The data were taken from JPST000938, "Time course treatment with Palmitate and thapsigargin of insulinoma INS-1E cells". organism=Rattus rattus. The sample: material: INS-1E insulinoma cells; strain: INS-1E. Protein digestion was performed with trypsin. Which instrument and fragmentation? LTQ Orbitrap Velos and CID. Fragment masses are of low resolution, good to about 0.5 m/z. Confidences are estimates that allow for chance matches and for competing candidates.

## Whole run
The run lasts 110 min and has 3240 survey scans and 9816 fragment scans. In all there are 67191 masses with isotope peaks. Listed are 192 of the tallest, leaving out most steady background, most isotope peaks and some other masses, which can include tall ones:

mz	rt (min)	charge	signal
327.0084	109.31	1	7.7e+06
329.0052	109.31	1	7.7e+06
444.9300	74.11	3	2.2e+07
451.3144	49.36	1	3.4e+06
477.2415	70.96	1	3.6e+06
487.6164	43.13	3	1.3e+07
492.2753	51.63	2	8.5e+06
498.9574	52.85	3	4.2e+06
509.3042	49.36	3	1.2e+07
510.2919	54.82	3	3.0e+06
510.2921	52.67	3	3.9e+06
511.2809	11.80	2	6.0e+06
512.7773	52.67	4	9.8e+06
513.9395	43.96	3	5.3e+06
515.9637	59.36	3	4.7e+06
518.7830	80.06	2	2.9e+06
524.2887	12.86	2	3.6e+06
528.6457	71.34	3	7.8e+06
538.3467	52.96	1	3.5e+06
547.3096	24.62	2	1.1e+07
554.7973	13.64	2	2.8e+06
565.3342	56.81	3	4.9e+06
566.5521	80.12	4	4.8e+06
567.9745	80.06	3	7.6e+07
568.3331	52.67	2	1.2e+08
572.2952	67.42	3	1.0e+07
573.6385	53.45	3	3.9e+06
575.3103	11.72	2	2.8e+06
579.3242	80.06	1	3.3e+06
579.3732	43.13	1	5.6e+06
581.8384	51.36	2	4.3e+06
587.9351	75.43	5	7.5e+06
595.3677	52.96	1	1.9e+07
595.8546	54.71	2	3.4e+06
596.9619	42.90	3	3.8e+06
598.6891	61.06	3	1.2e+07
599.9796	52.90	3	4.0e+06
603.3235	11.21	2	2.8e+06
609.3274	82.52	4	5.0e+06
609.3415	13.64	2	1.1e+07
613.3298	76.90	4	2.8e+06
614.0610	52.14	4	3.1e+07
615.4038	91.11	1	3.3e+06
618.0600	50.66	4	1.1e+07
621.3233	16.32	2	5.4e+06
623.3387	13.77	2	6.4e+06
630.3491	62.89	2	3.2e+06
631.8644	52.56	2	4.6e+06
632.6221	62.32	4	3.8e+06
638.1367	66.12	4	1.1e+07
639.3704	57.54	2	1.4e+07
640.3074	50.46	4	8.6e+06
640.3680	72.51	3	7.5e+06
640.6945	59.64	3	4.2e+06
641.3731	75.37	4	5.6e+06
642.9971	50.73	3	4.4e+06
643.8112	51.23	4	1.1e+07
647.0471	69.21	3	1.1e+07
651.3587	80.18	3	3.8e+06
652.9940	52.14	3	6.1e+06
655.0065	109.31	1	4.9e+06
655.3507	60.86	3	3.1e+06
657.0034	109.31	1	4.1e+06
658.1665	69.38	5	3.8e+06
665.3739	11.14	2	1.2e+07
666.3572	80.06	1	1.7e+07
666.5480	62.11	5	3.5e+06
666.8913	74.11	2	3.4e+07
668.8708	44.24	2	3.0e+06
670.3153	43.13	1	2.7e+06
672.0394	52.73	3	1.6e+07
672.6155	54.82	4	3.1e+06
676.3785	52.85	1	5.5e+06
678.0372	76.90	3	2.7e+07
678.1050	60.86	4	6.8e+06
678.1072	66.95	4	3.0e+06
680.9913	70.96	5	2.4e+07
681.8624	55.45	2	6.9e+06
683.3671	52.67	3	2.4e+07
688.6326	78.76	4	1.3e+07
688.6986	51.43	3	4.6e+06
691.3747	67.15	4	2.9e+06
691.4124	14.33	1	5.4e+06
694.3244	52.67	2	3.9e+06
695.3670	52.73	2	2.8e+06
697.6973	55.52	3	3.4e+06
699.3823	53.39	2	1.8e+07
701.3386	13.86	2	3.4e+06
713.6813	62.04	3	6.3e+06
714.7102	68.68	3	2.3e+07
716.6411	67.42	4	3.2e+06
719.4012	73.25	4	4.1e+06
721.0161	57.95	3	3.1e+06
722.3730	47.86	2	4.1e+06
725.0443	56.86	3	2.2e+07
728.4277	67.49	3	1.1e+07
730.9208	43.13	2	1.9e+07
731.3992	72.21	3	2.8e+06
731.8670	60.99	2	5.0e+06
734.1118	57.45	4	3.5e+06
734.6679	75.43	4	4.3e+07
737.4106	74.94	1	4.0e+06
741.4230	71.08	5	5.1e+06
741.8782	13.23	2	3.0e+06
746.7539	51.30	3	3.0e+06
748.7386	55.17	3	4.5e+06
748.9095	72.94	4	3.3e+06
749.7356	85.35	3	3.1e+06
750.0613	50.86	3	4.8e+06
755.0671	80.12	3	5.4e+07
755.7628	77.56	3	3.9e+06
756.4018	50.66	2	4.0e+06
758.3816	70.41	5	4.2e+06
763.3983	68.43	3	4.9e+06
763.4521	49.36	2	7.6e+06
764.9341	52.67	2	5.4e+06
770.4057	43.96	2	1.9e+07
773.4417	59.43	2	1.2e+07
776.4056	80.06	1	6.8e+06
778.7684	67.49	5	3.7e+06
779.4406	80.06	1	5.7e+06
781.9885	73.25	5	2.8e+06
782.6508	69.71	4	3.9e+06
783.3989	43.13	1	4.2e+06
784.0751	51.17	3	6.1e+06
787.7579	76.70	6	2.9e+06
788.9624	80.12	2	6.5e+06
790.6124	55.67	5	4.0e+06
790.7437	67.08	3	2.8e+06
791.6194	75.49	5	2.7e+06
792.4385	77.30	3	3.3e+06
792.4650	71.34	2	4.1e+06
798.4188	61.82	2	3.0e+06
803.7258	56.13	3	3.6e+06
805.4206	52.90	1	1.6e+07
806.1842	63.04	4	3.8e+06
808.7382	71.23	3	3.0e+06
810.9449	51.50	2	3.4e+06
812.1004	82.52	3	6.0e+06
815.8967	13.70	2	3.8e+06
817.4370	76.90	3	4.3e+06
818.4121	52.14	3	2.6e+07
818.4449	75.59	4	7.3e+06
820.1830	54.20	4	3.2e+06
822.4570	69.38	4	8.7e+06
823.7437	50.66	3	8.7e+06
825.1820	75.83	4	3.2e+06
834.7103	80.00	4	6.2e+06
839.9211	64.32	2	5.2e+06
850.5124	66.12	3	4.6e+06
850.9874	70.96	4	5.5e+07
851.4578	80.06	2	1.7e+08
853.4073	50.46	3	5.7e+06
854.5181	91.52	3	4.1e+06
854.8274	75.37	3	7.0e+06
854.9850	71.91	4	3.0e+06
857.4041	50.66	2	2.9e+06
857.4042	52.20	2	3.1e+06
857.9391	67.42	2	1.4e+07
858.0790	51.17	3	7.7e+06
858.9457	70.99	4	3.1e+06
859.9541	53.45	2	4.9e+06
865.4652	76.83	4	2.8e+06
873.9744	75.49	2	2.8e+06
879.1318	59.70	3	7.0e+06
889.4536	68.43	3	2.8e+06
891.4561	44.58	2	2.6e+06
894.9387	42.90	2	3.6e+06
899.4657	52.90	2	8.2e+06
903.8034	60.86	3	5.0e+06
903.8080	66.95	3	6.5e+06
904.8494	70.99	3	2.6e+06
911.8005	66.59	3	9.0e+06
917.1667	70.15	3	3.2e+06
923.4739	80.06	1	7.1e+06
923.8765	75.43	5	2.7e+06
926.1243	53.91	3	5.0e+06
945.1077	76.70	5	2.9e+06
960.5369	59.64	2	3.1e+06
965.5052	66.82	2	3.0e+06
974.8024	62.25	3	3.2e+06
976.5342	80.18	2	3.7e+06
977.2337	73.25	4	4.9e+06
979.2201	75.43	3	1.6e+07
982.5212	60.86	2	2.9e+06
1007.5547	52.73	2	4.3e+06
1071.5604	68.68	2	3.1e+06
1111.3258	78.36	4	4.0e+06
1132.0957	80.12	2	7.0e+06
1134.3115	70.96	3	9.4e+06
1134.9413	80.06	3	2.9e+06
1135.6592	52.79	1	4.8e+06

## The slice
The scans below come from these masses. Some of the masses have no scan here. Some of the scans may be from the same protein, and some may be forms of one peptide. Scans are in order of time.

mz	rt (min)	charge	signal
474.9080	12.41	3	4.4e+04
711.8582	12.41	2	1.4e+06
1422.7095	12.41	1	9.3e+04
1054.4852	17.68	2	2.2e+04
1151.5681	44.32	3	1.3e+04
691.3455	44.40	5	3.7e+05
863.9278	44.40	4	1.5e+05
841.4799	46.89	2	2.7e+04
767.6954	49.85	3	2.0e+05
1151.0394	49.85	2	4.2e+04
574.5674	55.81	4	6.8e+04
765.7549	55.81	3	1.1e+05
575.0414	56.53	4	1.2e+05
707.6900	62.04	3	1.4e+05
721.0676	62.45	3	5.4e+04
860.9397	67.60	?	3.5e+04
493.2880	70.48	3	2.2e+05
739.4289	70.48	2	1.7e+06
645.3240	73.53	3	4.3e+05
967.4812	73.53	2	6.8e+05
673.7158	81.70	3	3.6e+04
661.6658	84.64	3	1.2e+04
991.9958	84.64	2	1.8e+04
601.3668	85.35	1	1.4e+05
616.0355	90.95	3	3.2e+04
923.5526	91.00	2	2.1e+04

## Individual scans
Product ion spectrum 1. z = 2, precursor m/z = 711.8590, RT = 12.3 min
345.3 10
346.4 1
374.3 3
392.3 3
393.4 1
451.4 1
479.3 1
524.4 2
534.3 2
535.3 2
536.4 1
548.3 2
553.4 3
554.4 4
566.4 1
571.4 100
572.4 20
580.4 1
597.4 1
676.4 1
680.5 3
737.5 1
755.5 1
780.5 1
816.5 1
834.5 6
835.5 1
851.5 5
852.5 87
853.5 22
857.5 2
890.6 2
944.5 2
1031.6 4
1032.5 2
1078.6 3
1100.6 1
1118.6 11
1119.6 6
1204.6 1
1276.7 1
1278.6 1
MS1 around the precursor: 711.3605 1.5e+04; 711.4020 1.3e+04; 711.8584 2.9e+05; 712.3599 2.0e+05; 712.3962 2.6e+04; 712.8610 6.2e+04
Peak assignments:
- y3 +GLR, 345.3
- y5 +PE, 571.4
- y10, 944.5
- y11 +S, 1031.6
- b1 +[+304.2054]-S, 392.3
- b5, 680.5
- b6 +G, 737.5
- b7 +D, 852.5
- b9 +PE, 1078.6
- y5-18, 553.4
- y5-17, 554.4
- b7-18, 834.5
- b10-17, 1118.6
- y5 isotope, 572.4
- b7-18 isotope, 835.5
- b7 isotope, 853.5
- y11 isotope, 1032.5
- b10-17 isotope, 1119.6
Putative peptide: [+304.2054]-SSSGGGDPEGLR
Conf.: 99%
Not ruled out: none found
Source protein: Monofunctional C1-tetrahydrofolate synthase, mitochondrial (Mthfd1l, B2GUZ3, Rattus norvegicus)

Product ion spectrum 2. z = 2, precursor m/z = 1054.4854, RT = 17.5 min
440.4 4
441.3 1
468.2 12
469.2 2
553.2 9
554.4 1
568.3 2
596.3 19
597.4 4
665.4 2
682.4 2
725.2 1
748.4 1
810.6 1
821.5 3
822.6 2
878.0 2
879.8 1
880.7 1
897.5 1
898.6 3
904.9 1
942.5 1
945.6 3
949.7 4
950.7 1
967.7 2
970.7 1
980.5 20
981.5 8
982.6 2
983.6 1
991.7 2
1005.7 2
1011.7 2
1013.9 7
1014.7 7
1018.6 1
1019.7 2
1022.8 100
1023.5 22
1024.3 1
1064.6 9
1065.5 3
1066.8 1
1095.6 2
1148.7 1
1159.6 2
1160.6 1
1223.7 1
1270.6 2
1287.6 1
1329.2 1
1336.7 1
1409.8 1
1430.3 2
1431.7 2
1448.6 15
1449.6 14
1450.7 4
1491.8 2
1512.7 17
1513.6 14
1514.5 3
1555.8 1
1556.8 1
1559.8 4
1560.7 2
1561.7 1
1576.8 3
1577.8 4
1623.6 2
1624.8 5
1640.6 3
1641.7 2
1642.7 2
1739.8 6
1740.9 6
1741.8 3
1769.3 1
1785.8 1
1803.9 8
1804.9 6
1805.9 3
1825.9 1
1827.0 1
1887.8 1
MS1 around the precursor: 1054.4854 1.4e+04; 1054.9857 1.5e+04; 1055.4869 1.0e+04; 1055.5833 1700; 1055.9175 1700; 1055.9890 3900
Peak assignments:
- y5, 553.2
- y10, 1159.6
- y13 +PQQ, 1512.7
- y14 +Q, 1640.6
- b1 +[+304.2054]-Y, 468.2
- b2 +Q, 596.3
- b4 +PQ, 821.5
- b5 +Q, 949.7
- b6 +D, 1064.6
- y14-17, 1623.6
- a2, 568.3
- b1 isotope, 469.2
- y5 isotope, 554.4
- b2 isotope, 597.4
- b5 isotope, 950.7
- b6 isotope, 1065.5
- y10 isotope, 1160.6
- y13 isotope, 1513.6
- y14 isotope, 1641.7
Putative peptide: [+304.2054]-YQPQQDM[+15.9949]SQEGYGTR
Conf.: 99%
Not ruled out: none found
Source protein: AT-rich interaction domain 1B (Arid1b, A0ABK0M6J6, Rattus norvegicus)

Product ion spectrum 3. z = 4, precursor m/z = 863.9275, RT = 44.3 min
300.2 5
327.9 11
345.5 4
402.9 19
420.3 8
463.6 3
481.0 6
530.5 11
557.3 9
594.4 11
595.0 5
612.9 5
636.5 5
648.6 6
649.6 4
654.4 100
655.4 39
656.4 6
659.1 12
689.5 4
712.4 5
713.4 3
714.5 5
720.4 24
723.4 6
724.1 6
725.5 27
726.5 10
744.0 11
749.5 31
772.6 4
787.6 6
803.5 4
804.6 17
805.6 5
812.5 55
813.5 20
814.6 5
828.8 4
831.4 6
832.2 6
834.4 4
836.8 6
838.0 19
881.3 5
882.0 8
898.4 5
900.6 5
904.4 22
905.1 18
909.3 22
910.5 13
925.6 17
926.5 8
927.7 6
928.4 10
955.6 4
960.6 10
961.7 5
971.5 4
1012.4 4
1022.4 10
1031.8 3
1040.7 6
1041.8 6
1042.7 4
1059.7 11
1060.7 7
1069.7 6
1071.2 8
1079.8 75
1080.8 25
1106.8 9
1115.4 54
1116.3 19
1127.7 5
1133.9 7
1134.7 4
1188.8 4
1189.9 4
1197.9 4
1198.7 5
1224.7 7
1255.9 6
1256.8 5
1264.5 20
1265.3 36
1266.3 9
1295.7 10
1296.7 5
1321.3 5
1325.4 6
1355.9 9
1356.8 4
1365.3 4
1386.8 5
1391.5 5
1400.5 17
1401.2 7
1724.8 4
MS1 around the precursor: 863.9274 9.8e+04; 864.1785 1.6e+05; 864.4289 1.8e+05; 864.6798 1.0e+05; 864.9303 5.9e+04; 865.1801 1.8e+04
Peak assignments:
- y4, 420.3
- y5 +H, 557.3
- y6 +P, 654.4
- y6^2+, 327.9
- y7 +A, 725.5
- y8 +S, 812.5
- y9 +L, 925.6
- y10 +D, 1040.7
- y11 +S, 1127.7
- y12 +P, 1224.7
- y12^2+, 612.9
- y13 +A, 1295.7
- y25^2+, 1325.4
- b3 +[+304.2054]-IRD, 689.5
- b3^2+, 345.5
- b4 +D, 804.6
- b4^2+, 402.9
- b6 +GV, 960.6
- b6^2+, 481.0
- b7 +V, 1059.7
- b7^2+, 530.5
- b8^2+ +Q, 594.4
- b9^2+ +E, 659.1
- b13^2+, 909.3
- b15^2+ +PE, 1022.4
- b16^2+ +D, 1079.8
- b16^3+, 720.4
- b17^2+ +A, 1115.4
- b17^3+, 744.0
- b20^2+ +PSD, 1264.5
- b21^2+ +L, 1321.3
- b23^2+ +SA, 1400.5
- y6-18, 636.5
- b22-18^2+, 1355.9
- y6 isotope, 655.4
- y7 isotope, 726.5
- b4 isotope, 805.6
- y8 isotope, 813.5
- y9 isotope, 926.5
- b6 isotope, 961.7
- b7 isotope, 1060.7
Putative peptide: [+304.2054]-IRDDGVVQEEQSRPEDAPSDLSAPHSSAR
Conf.: 99%
Not ruled out: none found
Source protein: Serine/threonine-protein phosphatase 4 regulatory subunit 1 (Ppp4r1, Q8VI02, Rattus norvegicus)

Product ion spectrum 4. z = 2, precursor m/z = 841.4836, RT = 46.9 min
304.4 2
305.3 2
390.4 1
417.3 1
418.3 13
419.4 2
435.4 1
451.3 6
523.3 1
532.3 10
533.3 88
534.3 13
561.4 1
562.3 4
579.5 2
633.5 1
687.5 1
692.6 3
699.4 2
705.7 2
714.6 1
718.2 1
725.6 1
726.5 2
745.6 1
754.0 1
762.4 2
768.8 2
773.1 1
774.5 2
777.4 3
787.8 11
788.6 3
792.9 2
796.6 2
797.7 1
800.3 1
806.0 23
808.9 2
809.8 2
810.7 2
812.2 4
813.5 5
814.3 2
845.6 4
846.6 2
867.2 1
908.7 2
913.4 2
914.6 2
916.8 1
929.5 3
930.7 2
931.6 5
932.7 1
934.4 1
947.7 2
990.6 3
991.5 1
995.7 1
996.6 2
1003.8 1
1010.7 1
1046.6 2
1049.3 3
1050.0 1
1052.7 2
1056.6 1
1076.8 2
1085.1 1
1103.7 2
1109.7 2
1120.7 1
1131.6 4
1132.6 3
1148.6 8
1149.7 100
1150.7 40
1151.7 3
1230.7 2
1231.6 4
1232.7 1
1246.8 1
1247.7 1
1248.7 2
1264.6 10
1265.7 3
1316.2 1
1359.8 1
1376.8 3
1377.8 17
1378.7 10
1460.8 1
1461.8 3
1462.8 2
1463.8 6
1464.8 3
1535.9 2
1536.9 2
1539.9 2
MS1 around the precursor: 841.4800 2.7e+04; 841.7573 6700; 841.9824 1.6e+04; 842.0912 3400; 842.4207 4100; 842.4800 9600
Peak assignments:
- y1 +K[+304.2054], 451.3
- y2 +Q, 579.5
- y3 +L, 692.6
- y7, 1052.7
- y8 +P, 1149.7
- y9 +D, 1264.6
- b1 +[+304.2054]-L, 418.3
- b2 +D, 533.3
- b7, 990.6
- b9 +LQ, 1231.6
- y2-17, 562.3
- y8-18, 1131.6
- b1 isotope, 419.4
- b2 isotope, 534.3
- b7 isotope, 991.5
- y8 isotope, 1150.7
- b9 isotope, 1232.7
- y9 isotope, 1265.7
Putative peptide: [+304.2054]-LDPGSSELQK[+304.2054]
Conf.: 99%
Not ruled out: none found
Source protein: Fatty acid synthase (Fasn, P12785, Rattus norvegicus)

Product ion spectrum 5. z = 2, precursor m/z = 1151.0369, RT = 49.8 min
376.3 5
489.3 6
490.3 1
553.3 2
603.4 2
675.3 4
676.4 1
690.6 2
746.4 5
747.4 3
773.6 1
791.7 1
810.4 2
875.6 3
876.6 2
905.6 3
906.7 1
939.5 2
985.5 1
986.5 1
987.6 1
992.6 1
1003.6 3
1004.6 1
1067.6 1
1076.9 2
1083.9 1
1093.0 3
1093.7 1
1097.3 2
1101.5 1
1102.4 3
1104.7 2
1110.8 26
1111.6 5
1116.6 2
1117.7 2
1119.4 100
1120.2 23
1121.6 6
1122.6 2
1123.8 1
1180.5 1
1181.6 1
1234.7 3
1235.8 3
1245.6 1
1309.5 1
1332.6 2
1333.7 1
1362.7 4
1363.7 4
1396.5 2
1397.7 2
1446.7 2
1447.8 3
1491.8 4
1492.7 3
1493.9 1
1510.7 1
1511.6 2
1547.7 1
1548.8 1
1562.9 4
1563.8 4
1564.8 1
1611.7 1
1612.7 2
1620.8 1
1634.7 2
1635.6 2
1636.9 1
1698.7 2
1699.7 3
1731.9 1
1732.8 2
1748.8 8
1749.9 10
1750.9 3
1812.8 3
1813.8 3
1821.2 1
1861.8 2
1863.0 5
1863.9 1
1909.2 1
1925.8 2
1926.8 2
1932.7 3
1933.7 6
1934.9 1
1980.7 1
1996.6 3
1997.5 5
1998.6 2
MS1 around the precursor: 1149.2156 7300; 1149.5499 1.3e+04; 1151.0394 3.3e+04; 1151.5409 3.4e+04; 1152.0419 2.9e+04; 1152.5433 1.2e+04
Peak assignments:
- y4, 553.3
- y7 +AGE, 810.4
- y8 +E, 939.5
- y16, 1812.8
- b1 +[+304.2054]-A, 376.3
- b2 +L, 489.3
- b3 +N, 603.4
- b6 +STN, 905.6
- b8 +SE, 1121.6
- b9 +L, 1234.7
- b10 +Q, 1362.7
- b11 +E, 1491.8
- b12 +A, 1562.9
- b14 +GE, 1748.8
- b2 isotope, 490.3
- b6 isotope, 906.7
- b8 isotope, 1122.6
- b9 isotope, 1235.8
- b10 isotope, 1363.7
- b12 isotope, 1563.8
- b14 isotope, 1749.9
- y16 isotope, 1813.8
Putative peptide: [+304.2054]-ALNSTNSELQEAGEAC[+57.0215]M[+15.9949]R
Conf.: 99%
Not ruled out: none found
Source protein: Transformation/transcription domain-associated protein (Trrap, A0ABK0M266, Rattus norvegicus)

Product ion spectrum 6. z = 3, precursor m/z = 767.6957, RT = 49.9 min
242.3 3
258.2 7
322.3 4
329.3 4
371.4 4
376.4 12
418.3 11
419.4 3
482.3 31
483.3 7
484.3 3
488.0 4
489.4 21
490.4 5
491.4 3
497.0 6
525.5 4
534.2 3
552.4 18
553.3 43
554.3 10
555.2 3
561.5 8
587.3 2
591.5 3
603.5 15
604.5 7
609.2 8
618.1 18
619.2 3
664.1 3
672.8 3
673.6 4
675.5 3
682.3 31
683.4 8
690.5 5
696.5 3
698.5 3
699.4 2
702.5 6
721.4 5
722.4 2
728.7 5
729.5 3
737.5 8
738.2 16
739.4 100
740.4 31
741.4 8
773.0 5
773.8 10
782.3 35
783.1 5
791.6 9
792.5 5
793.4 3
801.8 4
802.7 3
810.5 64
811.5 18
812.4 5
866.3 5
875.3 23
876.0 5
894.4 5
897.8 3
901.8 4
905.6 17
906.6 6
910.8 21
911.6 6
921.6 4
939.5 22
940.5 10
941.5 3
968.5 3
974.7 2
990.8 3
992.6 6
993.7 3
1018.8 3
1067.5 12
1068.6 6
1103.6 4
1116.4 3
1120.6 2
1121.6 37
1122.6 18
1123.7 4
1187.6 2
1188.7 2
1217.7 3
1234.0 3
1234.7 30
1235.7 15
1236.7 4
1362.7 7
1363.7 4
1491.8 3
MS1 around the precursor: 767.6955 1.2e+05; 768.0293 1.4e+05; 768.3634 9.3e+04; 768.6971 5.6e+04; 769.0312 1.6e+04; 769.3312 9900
The same neutral mass as scan 5, at another charge and at about the same time. The peaks in common include that scan's b3, b6, b8, b9, b10, b11, y4 and y8.
Peak assignments:
- y2 +M[+15.9949]R, 322.3
- y3 +C[+57.0215], 482.3
- y4 +A, 553.3
- y5 +E, 682.3
- y6 +G, 739.4
- y8 +EA, 939.5
- y9 +Q, 1067.5
- b1 +[+304.2054]-A, 376.4
- b2 +L, 489.4
- b3 +N, 603.5
- b4 +S, 690.5
- b5 +T, 791.6
- b6 +N, 905.6
- b7 +S, 992.6
- b8 +E, 1121.6
- b9 +L, 1234.7
- b9^2+, 618.1
- b10 +Q, 1362.7
- b11 +E, 1491.8
- b12^2+ +A, 782.3
- b14^2+ +GE, 875.3
- b15^2+ +A, 910.8
- y6-18, 721.4
- b7-18, 974.7
- b11-18^2+, 737.5
- b13^2+ or y7, 810.5
- y3 isotope, 483.3
- b2 isotope, 490.4
- y4 isotope, 554.3
- b3 isotope, 604.5
- y5 isotope, 683.4
- y6 isotope, 740.4
- b5 isotope, 792.5
- b6 isotope, 906.6
- y8 isotope, 940.5
- b7 isotope, 993.7
- y9 isotope, 1068.6
- b8 isotope, 1122.6
- b9 isotope, 1235.7
- b10 isotope, 1363.7
Putative peptide: [+304.2054]-ALNSTNSELQEAGEAC[+57.0215]M[+15.9949]R
Conf.: 99%
Not ruled out: none found
Source protein: Transformation/transcription domain-associated protein (Trrap, A0ABK0M266, Rattus norvegicus)

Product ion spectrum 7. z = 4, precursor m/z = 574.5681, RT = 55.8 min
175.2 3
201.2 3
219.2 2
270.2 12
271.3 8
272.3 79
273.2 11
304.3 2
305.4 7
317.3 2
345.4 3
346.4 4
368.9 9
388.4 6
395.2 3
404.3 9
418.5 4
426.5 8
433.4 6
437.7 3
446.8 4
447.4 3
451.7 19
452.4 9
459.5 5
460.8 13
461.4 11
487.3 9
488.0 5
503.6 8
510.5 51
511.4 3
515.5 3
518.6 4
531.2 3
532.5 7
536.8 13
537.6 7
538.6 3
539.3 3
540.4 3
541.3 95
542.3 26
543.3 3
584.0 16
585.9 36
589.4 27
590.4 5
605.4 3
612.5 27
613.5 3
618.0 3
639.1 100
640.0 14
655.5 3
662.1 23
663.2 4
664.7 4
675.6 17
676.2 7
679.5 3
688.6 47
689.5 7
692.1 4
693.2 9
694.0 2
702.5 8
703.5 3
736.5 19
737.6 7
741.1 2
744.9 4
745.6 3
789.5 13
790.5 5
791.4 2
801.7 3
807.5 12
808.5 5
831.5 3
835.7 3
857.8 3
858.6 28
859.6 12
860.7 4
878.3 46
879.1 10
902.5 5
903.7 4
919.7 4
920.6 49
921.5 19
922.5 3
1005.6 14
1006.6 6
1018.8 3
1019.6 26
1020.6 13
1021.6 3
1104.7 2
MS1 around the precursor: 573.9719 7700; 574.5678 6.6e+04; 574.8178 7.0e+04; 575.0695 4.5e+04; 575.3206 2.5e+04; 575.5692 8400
Peak assignments:
- y1 +R, 175.2
- y2 +P, 272.3
- y5 +PGD, 541.3
- y6^2+ +K[+304.2054], 487.3
- y9^2+ +FGV, 639.1
- y10^2+ +V, 688.6
- b1 +[+304.2054]-Q, 433.4
- b3 +GD, 605.4
- b5 +DS, 807.5
- b5^2+, 404.3
- b6 +L, 920.6
- b7 +V, 1019.6
- b7^2+, 510.5
- b8^2+ +F, 584.0
- b9^2+ +G, 612.5
- b10^2+ +V, 662.1
- b11^2+ +K[+304.2054], 878.3
- b5-18, 789.5
- b6-18, 902.5
- y5 isotope, 542.3
- b5 isotope, 808.5
- b6 isotope, 921.5
- b7 isotope, 1020.6
Putative peptide: [+304.2054]-QGDDSLVFGVK[+304.2054]PGDPR
Conf.: 99%
Not ruled out: none found
Source protein: DNA-directed RNA polymerase I subunit RPA2 (Polr1b, O54888, Rattus norvegicus)

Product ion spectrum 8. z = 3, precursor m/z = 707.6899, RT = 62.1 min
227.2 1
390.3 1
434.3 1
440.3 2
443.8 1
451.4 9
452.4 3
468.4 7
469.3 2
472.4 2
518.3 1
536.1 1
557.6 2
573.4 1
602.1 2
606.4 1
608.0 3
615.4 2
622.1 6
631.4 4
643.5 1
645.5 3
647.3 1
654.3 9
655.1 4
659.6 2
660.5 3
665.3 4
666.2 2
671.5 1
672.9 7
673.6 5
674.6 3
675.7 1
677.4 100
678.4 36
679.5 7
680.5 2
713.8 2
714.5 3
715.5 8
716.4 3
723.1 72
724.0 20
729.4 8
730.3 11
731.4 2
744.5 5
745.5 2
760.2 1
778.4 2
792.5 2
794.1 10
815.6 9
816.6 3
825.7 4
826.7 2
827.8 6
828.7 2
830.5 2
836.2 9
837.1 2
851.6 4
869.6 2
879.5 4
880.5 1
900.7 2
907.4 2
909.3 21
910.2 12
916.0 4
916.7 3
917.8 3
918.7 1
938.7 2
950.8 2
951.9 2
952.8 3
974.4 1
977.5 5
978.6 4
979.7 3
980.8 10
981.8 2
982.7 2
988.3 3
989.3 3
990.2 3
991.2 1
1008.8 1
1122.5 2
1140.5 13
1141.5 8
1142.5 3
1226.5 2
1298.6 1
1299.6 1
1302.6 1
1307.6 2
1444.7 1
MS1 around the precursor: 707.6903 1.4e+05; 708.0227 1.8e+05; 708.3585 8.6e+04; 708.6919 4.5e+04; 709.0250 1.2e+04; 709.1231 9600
Peak assignments:
- y3 +YLR, 451.4
- y5 +PE, 677.4
- y7 +SD, 879.5
- b1 +[+304.2054]-Y, 468.4
- b3 +FD, 730.3
- b7^2+, 622.1
- b9^2+ +SD, 723.1
- b11^2+ +PE, 836.2
- y5-17, 660.5
- b5-17, 982.7
- b12-17^2+, 909.3
- y3 isotope, 452.4
- b1 isotope, 469.3
- y5 isotope, 678.4
- b3 isotope, 731.4
- y7 isotope, 880.5
Putative peptide: [+304.2054]-YFDRINESDPEYLR
Conf.: 99%
Not ruled out: none found
Source protein: Gamma-adducin (Add3, Q62847, Rattus norvegicus)

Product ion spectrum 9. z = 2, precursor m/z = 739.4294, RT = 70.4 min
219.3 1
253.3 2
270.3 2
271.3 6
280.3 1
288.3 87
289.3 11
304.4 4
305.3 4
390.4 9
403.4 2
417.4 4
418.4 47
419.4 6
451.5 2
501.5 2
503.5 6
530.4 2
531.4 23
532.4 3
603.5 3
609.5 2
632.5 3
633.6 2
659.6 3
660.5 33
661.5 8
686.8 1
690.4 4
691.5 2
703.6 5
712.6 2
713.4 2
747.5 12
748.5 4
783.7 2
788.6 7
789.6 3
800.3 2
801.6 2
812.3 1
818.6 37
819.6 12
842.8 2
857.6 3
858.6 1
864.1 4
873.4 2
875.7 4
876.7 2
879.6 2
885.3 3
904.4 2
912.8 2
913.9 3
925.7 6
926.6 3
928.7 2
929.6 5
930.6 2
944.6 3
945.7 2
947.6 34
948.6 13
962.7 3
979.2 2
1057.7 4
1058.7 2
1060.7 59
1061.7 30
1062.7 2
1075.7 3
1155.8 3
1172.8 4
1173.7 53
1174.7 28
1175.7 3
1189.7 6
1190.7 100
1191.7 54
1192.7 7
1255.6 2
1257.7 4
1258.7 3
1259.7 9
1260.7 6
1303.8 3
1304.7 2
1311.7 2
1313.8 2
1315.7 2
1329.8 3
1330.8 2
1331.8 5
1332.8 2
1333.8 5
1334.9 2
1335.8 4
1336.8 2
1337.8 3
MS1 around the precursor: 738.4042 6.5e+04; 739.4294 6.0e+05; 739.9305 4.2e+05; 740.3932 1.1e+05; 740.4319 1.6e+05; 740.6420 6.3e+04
Peak assignments:
- y2 +LR, 288.3
- y3 +D, 403.4
- y5 +SL, 603.5
- y6 +S, 690.4
- y7 +G, 747.5
- y8 +A, 818.6
- y9 +E, 947.6
- y10 +L, 1060.7
- b1 +[+304.2054]-L, 418.4
- b2 +L, 531.4
- b3 +E, 660.5
- b5 +AG, 788.6
- b6 +S, 875.7
- b7 +S, 962.7
- b8 +L, 1075.7
- b9 +D, 1190.7
- b10 +L, 1303.8
- y2-17, 271.3
- y9-18, 929.6
- b6-18, 857.6
- b7-18, 944.6
- b8-18, 1057.7
- b9-18, 1172.8
- a1, 390.4
- a2, 503.5
- a3, 632.5
- a4, 703.6
- b1 isotope, 419.4
- b2 isotope, 532.4
- b3 isotope, 661.5
- y6 isotope, 691.5
- y7 isotope, 748.5
- b5 isotope, 789.6
- y8 isotope, 819.6
- b6-18 isotope, 858.6
- b6 isotope, 876.7
- b7-18 isotope, 945.7
- y9 isotope, 948.6
- b8-18 isotope, 1058.7
- y10 isotope, 1061.7
- b9 isotope, 1191.7
- b10 isotope, 1304.7
Putative peptide: [+304.2054]-LLEAGSSLDLR
Conf.: 99%
Not ruled out: none found
Source protein: Palmitoyltransferase (Zdhhc13, Q2TGJ6, Rattus norvegicus)

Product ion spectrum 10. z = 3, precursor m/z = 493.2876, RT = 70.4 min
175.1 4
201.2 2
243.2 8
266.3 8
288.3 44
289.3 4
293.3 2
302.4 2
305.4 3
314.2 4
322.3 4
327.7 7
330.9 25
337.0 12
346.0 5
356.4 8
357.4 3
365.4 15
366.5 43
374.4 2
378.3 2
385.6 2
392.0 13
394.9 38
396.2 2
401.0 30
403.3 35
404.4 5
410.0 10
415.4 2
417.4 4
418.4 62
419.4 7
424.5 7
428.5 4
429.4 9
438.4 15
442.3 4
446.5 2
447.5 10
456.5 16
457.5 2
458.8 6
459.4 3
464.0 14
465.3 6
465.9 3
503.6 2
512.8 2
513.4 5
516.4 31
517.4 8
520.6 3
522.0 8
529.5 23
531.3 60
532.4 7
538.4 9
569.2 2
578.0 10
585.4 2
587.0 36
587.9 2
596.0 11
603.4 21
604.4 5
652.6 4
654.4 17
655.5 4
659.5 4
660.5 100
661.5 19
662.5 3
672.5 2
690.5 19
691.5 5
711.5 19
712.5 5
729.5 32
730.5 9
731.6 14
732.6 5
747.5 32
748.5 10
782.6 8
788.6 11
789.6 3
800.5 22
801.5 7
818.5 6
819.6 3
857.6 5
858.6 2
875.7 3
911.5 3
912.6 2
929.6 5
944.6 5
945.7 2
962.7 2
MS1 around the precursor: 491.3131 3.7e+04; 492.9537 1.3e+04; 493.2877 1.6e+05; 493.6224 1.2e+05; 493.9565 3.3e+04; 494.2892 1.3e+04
Same neutral mass as scan 9, in a different charge state and at about the same time. Recurring here: that scan's b5, b6, y2, y3, y5, y6, y7 and y8.
Peak assignments:
- y1 +R, 175.1
- y2 +L, 288.3
- y3 +D, 403.3
- y4 +L, 516.4
- y5 +S, 603.4
- y5^2+, 302.4
- y6 +S, 690.5
- y6^2+, 346.0
- y7 +G, 747.5
- y7^2+, 374.4
- y8 +A, 818.5
- y8^2+, 410.0
- b1 +[+304.2054]-L, 418.4
- b3 +LE, 660.5
- b3^2+, 330.9
- b4 +A, 731.6
- b4^2+, 366.5
- b5 +G, 788.6
- b5^2+, 394.9
- b6 +S, 875.7
- b6^2+, 438.4
- b8^2+ +SL, 538.4
- b9^2+ +D, 596.0
- y6-18^2+, 337.0
- y7-18^2+, 365.4
- y8-18, 800.5
- y8-18^2+, 401.0
- y9-18, 929.6
- y10-18^2+, 522.0
- b6-18, 857.6
- b6-18^2+, 429.4
- b7-18, 944.6
- b8-18^2+, 529.5
- b9-18^2+, 587.0
- y3 isotope, 404.4
- b1 isotope, 419.4
- y4 isotope, 517.4
- y5 isotope, 604.4
- b3 isotope, 661.5
- y6 isotope, 691.5
- b4 isotope, 732.6
- y7 isotope, 748.5
- b5 isotope, 789.6
- y8 isotope, 819.6
- b6-18 isotope, 858.6
- b7-18 isotope, 945.7
Putative peptide: [+304.2054]-LLEAGSSLDLR
Conf.: 99%
Not ruled out: none found
Source protein: Palmitoyltransferase (Zdhhc13, Q2TGJ6, Rattus norvegicus)

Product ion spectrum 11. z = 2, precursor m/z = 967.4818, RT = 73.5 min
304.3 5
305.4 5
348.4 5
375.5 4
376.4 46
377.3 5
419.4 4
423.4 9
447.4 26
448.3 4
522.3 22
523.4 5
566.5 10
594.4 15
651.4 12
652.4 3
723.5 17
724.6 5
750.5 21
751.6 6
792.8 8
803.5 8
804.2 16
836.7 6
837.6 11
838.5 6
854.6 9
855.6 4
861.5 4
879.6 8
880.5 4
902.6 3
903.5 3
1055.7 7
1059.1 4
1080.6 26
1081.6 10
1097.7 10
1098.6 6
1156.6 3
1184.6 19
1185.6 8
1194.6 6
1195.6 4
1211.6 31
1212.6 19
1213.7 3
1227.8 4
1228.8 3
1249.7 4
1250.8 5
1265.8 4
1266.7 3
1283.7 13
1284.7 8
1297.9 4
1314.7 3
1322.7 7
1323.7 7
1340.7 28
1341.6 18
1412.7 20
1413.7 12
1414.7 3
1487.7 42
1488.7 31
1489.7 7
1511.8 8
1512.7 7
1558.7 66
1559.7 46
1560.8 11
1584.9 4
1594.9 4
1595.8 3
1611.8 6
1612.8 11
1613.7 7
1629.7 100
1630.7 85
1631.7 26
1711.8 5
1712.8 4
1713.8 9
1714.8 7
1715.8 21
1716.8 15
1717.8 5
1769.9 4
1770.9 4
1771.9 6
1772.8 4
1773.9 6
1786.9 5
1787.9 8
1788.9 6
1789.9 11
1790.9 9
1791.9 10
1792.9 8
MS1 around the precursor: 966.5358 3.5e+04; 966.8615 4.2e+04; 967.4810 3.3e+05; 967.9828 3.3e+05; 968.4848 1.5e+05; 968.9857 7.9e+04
Peak assignments:
- y3 +TFR, 423.4
- y4 +V, 522.3
- y5 +E, 651.4
- y6 +V, 750.5
- y7 +E, 879.6
- y8 +W[+31.9898], 1097.7
- y9 +N, 1211.6
- y10 +E, 1340.7
- y11 +F, 1487.7
- y12 +A, 1558.7
- b1 +[+304.2054]-A, 376.4
- b2 +A, 447.4
- b3 +F, 594.4
- b4 +E, 723.5
- b5 +N, 837.6
- b6 +W[+31.9898], 1055.7
- b7 +E, 1184.6
- b8 +V, 1283.7
- b9 +E, 1412.7
- b10 +V, 1511.8
- b11 +T, 1612.8
- y2-18, 304.3
- y7-18, 861.5
- y8-17, 1080.6
- y9-17, 1194.6
- y10-18, 1322.7
- y10-17, 1323.7
- b8-18, 1265.8
- b11-18, 1594.9
- a1, 348.4
- a2, 419.4
- a3, 566.5
- a7, 1156.6
- a11, 1584.9
- b1 isotope, 377.3
- b2 isotope, 448.3
- y4 isotope, 523.4
- y5 isotope, 652.4
- b4 isotope, 724.6
- y6 isotope, 751.6
- b5 isotope, 838.5
- y7 isotope, 880.5
- y8-17 isotope, 1081.6
- y8 isotope, 1098.6
- b7 isotope, 1185.6
- y9-17 isotope, 1195.6
- y9 isotope, 1212.6
- b8 isotope, 1284.7
- y10 isotope, 1341.6
- b9 isotope, 1413.7
- y11 isotope, 1488.7
- b10 isotope, 1512.7
- y12 isotope, 1559.7
- b11 isotope, 1613.7
Putative peptide: [+304.2054]-AAFENW[+31.9898]EVEVTFR
Conf.: 90%
Not ruled out: none found
Source protein: Protein ERGIC-53 (Lman1, Q62902, Rattus norvegicus)

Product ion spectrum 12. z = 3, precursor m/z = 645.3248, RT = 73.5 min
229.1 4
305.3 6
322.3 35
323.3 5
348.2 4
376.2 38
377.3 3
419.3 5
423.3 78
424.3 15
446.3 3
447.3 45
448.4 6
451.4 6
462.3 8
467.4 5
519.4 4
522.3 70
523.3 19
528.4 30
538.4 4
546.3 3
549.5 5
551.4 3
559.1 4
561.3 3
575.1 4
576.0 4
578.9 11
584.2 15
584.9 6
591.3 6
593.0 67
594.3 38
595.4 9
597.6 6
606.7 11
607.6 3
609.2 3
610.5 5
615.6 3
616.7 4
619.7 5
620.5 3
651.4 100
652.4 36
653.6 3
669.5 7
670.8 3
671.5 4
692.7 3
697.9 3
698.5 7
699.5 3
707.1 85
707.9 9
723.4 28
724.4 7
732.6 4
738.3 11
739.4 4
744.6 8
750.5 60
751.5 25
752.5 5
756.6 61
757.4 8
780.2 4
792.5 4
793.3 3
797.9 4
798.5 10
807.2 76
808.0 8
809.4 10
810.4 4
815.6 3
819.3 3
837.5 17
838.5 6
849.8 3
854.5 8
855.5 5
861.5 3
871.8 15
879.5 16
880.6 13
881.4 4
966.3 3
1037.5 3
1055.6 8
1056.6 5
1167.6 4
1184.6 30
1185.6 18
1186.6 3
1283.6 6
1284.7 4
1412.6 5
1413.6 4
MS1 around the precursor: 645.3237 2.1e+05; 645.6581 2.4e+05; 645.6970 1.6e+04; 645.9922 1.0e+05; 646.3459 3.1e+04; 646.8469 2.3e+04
Same neutral mass as scan 11, in a different charge state and at about the same time. Recurring here: that scan's b7, b8, b9, y3, y4, y5, y6 and y7.
Peak assignments:
- y2 +FR, 322.3
- y3 +T, 423.3
- y4 +V, 522.3
- y5 +E, 651.4
- y6 +V, 750.5
- y7 +E, 879.5
- y8^2+ +W[+31.9898], 549.5
- y9^2+ +N, 606.7
- y11^2+ +FE, 744.6
- b2 +[+304.2054]-AA, 447.3
- b3 +F, 594.3
- b4 +E, 723.4
- b5 +N, 837.5
- b6 +W[+31.9898], 1055.6
- b6^2+, 528.4
- b7 +E, 1184.6
- b7^2+, 593.0
- b8 +V, 1283.6
- b9 +E, 1412.6
- b9^2+, 707.1
- b10^2+ +V, 756.6
- b11^2+ +T, 807.2
- y7-18, 861.5
- a2, 419.3
- y3 isotope, 424.3
- b2 isotope, 448.4
- y4 isotope, 523.3
- b3 isotope, 595.4
- y5 isotope, 652.4
- b4 isotope, 724.4
- y6 isotope, 751.5
- b5 isotope, 838.5
- b6 isotope, 1056.6
- b7 isotope, 1185.6
- b8 isotope, 1284.7
- b9 isotope, 1413.6
Putative peptide: [+304.2054]-AAFENW[+31.9898]EVEVTFR
Conf.: 90%
Not ruled out: none found
Source protein: Protein ERGIC-53 (Lman1, Q62902, Rattus norvegicus)

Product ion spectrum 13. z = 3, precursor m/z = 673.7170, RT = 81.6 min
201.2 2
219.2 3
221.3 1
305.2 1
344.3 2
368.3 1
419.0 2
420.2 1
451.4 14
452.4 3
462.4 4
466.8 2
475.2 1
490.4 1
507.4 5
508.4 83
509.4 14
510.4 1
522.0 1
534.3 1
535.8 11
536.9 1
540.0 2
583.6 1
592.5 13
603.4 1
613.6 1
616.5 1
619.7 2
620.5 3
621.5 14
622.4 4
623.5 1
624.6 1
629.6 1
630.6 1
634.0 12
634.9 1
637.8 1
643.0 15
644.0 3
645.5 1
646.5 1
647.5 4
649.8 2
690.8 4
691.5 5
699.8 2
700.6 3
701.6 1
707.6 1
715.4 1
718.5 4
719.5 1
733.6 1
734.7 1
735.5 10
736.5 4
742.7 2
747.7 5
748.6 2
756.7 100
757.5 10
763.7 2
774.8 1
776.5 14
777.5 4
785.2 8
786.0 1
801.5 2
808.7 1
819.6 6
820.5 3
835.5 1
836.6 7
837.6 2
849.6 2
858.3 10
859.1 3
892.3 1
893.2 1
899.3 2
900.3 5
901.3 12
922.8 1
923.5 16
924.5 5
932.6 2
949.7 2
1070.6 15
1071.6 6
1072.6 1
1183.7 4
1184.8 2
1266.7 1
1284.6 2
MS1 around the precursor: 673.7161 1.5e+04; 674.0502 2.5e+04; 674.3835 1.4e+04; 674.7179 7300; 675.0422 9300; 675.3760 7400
Peak assignments:
- y1 +K[+304.2054], 451.4
- y2 +G, 508.4
- y3 +L, 621.5
- y4 +N, 735.5
- y5 +T, 836.6
- y5^2+, 419.0
- b3 +[+304.2054]-DNL, 647.5
- b4 +E, 776.5
- b5 +F, 923.5
- b6 +F, 1070.6
- b6^2+, 535.8
- b7 +L, 1183.7
- b7^2+, 592.5
- b8^2+ +T, 643.0
- b10^2+ +NL, 756.7
- b11^2+ +G, 785.2
- y4-17, 718.5
- y5-17, 819.6
- y6-17, 932.6
- b8-18^2+, 634.0
- b9-18^2+, 690.8
- y1 isotope, 452.4
- y2 isotope, 509.4
- y4-17 isotope, 719.5
- y4 isotope, 736.5
- b4 isotope, 777.5
- y5-17 isotope, 820.5
- y5 isotope, 837.6
- b5 isotope, 924.5
- b6 isotope, 1071.6
- b7 isotope, 1184.8
Putative peptide: [+304.2054]-DNLEFFLTNLGK[+304.2054]
Conf.: 99%
Not ruled out: none found
Source protein: Fatty acid synthase (Fasn, P12785, Rattus norvegicus)

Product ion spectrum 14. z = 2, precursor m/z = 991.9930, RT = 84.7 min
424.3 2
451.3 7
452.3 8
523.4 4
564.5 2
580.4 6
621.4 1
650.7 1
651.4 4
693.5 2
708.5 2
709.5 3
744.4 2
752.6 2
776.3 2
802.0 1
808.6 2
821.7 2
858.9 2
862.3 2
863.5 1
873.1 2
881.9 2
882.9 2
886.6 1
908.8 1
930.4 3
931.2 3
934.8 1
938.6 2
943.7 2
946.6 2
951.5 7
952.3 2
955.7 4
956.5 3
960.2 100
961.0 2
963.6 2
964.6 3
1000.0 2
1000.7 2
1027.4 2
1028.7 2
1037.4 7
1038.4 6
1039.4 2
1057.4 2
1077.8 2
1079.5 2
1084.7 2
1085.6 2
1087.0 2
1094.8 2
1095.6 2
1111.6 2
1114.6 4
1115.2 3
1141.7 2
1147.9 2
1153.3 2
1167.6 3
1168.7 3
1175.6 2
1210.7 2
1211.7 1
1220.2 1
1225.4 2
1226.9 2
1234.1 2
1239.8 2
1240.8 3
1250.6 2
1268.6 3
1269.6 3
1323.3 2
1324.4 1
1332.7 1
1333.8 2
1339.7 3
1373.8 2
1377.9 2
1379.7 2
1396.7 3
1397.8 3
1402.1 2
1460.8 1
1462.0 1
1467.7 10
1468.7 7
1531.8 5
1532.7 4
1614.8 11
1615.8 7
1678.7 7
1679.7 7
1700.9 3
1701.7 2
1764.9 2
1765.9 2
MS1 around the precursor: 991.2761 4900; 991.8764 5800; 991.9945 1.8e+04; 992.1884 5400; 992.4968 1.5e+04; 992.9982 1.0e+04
Peak assignments:
- y3 +YLR, 451.3
- y4 +E, 580.4
- y5 +E, 709.5
- y7 +FV, 955.7
- y12, 1531.8
- b1 +[+304.2054]-F, 452.3
- b2 +A, 523.4
- b3 +Q, 651.4
- b6 +TM[+15.9949]E, 1028.7
- b11-17, 1678.7
- a1, 424.3
- b11-17 isotope, 1679.7
Putative peptide: [+304.2054]-FAQTM[+15.9949]EFVEEYLR
Conf.: 90%
Not ruled out: none found
Source protein: Inositol 1,4,5-trisphosphate-gated calcium channel ITPR1 (Itpr1, P29994, Rattus norvegicus)

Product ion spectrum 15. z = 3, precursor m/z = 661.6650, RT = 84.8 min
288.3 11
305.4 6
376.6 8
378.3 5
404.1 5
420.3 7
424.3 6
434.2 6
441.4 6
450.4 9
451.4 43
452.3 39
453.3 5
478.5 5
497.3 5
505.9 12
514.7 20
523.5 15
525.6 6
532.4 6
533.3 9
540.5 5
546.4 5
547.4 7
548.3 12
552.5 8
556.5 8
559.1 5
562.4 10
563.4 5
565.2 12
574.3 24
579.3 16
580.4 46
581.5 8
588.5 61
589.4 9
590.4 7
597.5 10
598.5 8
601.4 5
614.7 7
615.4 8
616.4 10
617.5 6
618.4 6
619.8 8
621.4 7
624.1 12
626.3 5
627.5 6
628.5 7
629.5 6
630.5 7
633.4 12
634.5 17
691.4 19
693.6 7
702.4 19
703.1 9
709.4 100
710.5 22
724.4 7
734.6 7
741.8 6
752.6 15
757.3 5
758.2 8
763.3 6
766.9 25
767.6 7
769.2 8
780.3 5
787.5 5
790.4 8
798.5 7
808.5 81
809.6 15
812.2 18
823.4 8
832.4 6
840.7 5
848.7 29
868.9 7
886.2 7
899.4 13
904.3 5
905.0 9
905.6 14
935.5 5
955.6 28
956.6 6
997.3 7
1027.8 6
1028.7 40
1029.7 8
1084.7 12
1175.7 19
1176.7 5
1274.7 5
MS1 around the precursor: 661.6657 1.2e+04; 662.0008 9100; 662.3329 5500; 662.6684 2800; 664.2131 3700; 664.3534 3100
Same neutral mass as scan 14, at another charge and at about the same time. Recurring here: scan 14's b2, b6, y3, y4, y5 and y7.
Peak assignments:
- y2 +LR, 288.3
- y3 +Y, 451.4
- y4 +E, 580.4
- y5 +E, 709.4
- y6 +V, 808.5
- y7 +F, 955.6
- y7^2+, 478.5
- y8 +E, 1084.7
- y9^2+ +M[+15.9949], 616.4
- b2 +[+304.2054]-FA, 523.5
- b4 +QT, 752.6
- b5 +M[+15.9949], 899.4
- b6 +E, 1028.7
- b7 +F, 1175.7
- b7^2+, 588.5
- b8 +V, 1274.7
- b9^2+ +E, 702.4
- b11^2+ +EY, 848.7
- b12^2+ +L, 905.0
- y4-18, 562.4
- y5-18, 691.4
- b3-18, 633.4
- b3-17, 634.5
- b4-18, 734.6
- b6-18^2+, 505.9
- b7-18^2+, 579.3
- a1, 424.3
- y4 isotope, 581.5
- y5 isotope, 710.5
- y6 isotope, 809.6
- y7 isotope, 956.6
- b6 isotope, 1029.7
- b7 isotope, 1176.7
Putative peptide: [+304.2054]-FAQTM[+15.9949]EFVEEYLR
Conf.: 99%
Not ruled out: none found
Source protein: Inositol 1,4,5-trisphosphate-gated calcium channel ITPR1 (Itpr1, P29994, Rattus norvegicus)

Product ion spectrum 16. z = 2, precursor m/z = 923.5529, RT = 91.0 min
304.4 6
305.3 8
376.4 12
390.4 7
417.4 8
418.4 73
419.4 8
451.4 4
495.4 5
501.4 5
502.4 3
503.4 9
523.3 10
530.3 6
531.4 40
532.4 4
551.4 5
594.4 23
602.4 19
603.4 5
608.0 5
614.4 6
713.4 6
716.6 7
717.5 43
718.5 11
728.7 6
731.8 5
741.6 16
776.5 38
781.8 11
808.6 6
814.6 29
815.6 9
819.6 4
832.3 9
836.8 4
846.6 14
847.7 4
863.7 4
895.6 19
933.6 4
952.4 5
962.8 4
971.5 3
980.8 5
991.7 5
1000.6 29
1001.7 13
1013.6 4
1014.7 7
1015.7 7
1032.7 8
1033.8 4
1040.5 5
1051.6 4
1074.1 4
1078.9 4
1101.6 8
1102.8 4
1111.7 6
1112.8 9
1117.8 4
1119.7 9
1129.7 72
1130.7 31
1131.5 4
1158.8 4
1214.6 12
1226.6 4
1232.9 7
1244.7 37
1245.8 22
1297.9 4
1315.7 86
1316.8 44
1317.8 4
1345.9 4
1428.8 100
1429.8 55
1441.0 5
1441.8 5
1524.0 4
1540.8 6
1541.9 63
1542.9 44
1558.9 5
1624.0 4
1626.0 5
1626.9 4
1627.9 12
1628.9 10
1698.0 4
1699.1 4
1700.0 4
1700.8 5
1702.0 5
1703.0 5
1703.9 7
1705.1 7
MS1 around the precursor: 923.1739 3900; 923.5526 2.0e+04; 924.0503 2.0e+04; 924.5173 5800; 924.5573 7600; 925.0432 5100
Peak assignments:
- y5, 501.4
- y6 +L, 614.4
- y8 +SL, 814.6
- y10 +SV, 1000.6
- y11 +E, 1129.7
- y12 +D, 1244.7
- y13 +A, 1315.7
- y14 +I, 1428.8
- b1 +[+304.2054]-L, 418.4
- b2 +I, 531.4
- b3 +A, 602.4
- b4 +D, 717.5
- b5 +E, 846.6
- b6 +S, 933.6
- b7 +V, 1032.7
- b8 +S, 1119.7
- b10 +LL, 1345.9
- b13 +AAA, 1558.9
- y9-18, 895.6
- y11-18, 1111.7
- y12-18, 1226.6
- b7-18, 1014.7
- b8-18, 1101.6
- b9-18, 1214.6
- a1, 390.4
- a2, 503.4
- b1 isotope, 419.4
- b2 isotope, 532.4
- b3 isotope, 603.4
- b4 isotope, 718.5
- y8 isotope, 815.6
- b5 isotope, 847.7
- y10 isotope, 1001.7
- b7 isotope, 1033.8
- b8-18 isotope, 1102.8
- y11 isotope, 1130.7
- y12 isotope, 1245.8
- y13 isotope, 1316.8
- y14 isotope, 1429.8
Putative peptide: [+304.2054]-LIADESVSLLAAALR
Conf.: 99%
Not ruled out: none found
Source protein: Monofunctional C1-tetrahydrofolate synthase, mitochondrial (Mthfd1l, B2GUZ3, Rattus norvegicus)

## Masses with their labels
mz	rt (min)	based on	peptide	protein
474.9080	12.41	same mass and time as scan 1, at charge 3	[+304.2054]-SSSGGGDPEGLR	Mthfd1l
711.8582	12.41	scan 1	[+304.2054]-SSSGGGDPEGLR	Mthfd1l
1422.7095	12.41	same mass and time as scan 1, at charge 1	[+304.2054]-SSSGGGDPEGLR	Mthfd1l
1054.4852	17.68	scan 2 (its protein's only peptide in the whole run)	[+304.2054]-YQPQQDM[+15.9949]SQEGYGTR	Arid1b (rests on one peptide)
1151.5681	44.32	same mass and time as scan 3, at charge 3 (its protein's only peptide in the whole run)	[+304.2054]-IRDDGVVQEEQSRPEDAPSDLSAPHSSAR	Ppp4r1 (rests on one peptide)
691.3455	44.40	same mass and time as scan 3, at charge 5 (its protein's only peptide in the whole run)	[+304.2054]-IRDDGVVQEEQSRPEDAPSDLSAPHSSAR	Ppp4r1 (rests on one peptide)
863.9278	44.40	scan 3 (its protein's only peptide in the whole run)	[+304.2054]-IRDDGVVQEEQSRPEDAPSDLSAPHSSAR	Ppp4r1 (rests on one peptide)
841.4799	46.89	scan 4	[+304.2054]-LDPGSSELQK[+304.2054]	Fasn
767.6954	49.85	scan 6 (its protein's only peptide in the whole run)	[+304.2054]-ALNSTNSELQEAGEAC[+57.0215]M[+15.9949]R	Trrap (rests on one peptide)
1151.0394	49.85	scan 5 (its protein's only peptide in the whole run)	[+304.2054]-ALNSTNSELQEAGEAC[+57.0215]M[+15.9949]R	Trrap (rests on one peptide)
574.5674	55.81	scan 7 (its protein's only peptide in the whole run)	[+304.2054]-QGDDSLVFGVK[+304.2054]PGDPR	Polr1b (rests on one peptide)
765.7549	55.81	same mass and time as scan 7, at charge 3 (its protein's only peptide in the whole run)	[+304.2054]-QGDDSLVFGVK[+304.2054]PGDPR	Polr1b (rests on one peptide)
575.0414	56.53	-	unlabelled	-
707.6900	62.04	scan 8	[+304.2054]-YFDRINESDPEYLR	Add3
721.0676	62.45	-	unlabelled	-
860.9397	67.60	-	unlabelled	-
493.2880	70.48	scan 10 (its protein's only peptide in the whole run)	[+304.2054]-LLEAGSSLDLR	Zdhhc13 (rests on one peptide)
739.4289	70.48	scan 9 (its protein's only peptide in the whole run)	[+304.2054]-LLEAGSSLDLR	Zdhhc13 (rests on one peptide)
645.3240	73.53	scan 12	[+304.2054]-AAFENW[+31.9898]EVEVTFR	Lman1
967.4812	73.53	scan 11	[+304.2054]-AAFENW[+31.9898]EVEVTFR	Lman1
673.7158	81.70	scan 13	[+304.2054]-DNLEFFLTNLGK[+304.2054]	Fasn
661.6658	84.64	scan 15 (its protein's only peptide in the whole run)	[+304.2054]-FAQTM[+15.9949]EFVEEYLR	Itpr1 (rests on one peptide)
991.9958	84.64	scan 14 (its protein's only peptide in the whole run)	[+304.2054]-FAQTM[+15.9949]EFVEEYLR	Itpr1 (rests on one peptide)
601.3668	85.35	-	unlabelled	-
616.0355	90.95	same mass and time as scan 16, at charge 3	[+304.2054]-LIADESVSLLAAALR	Mthfd1l
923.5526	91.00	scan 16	[+304.2054]-LIADESVSLLAAALR	Mthfd1l

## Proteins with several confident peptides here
- Scans 1 and 16: 2 peptides of Monofunctional C1-tetrahydrofolate synthase, mitochondrial (Mthfd1l, B2GUZ3, Rattus norvegicus). These scans cover residues 36-47 and 311-325 of its 977 residues.
- Scans 4 and 13: 2 peptides of Fatty acid synthase (Fasn, P12785, Rattus norvegicus). These scans cover residues 791-802 and 1479-1488 of its 2505 residues.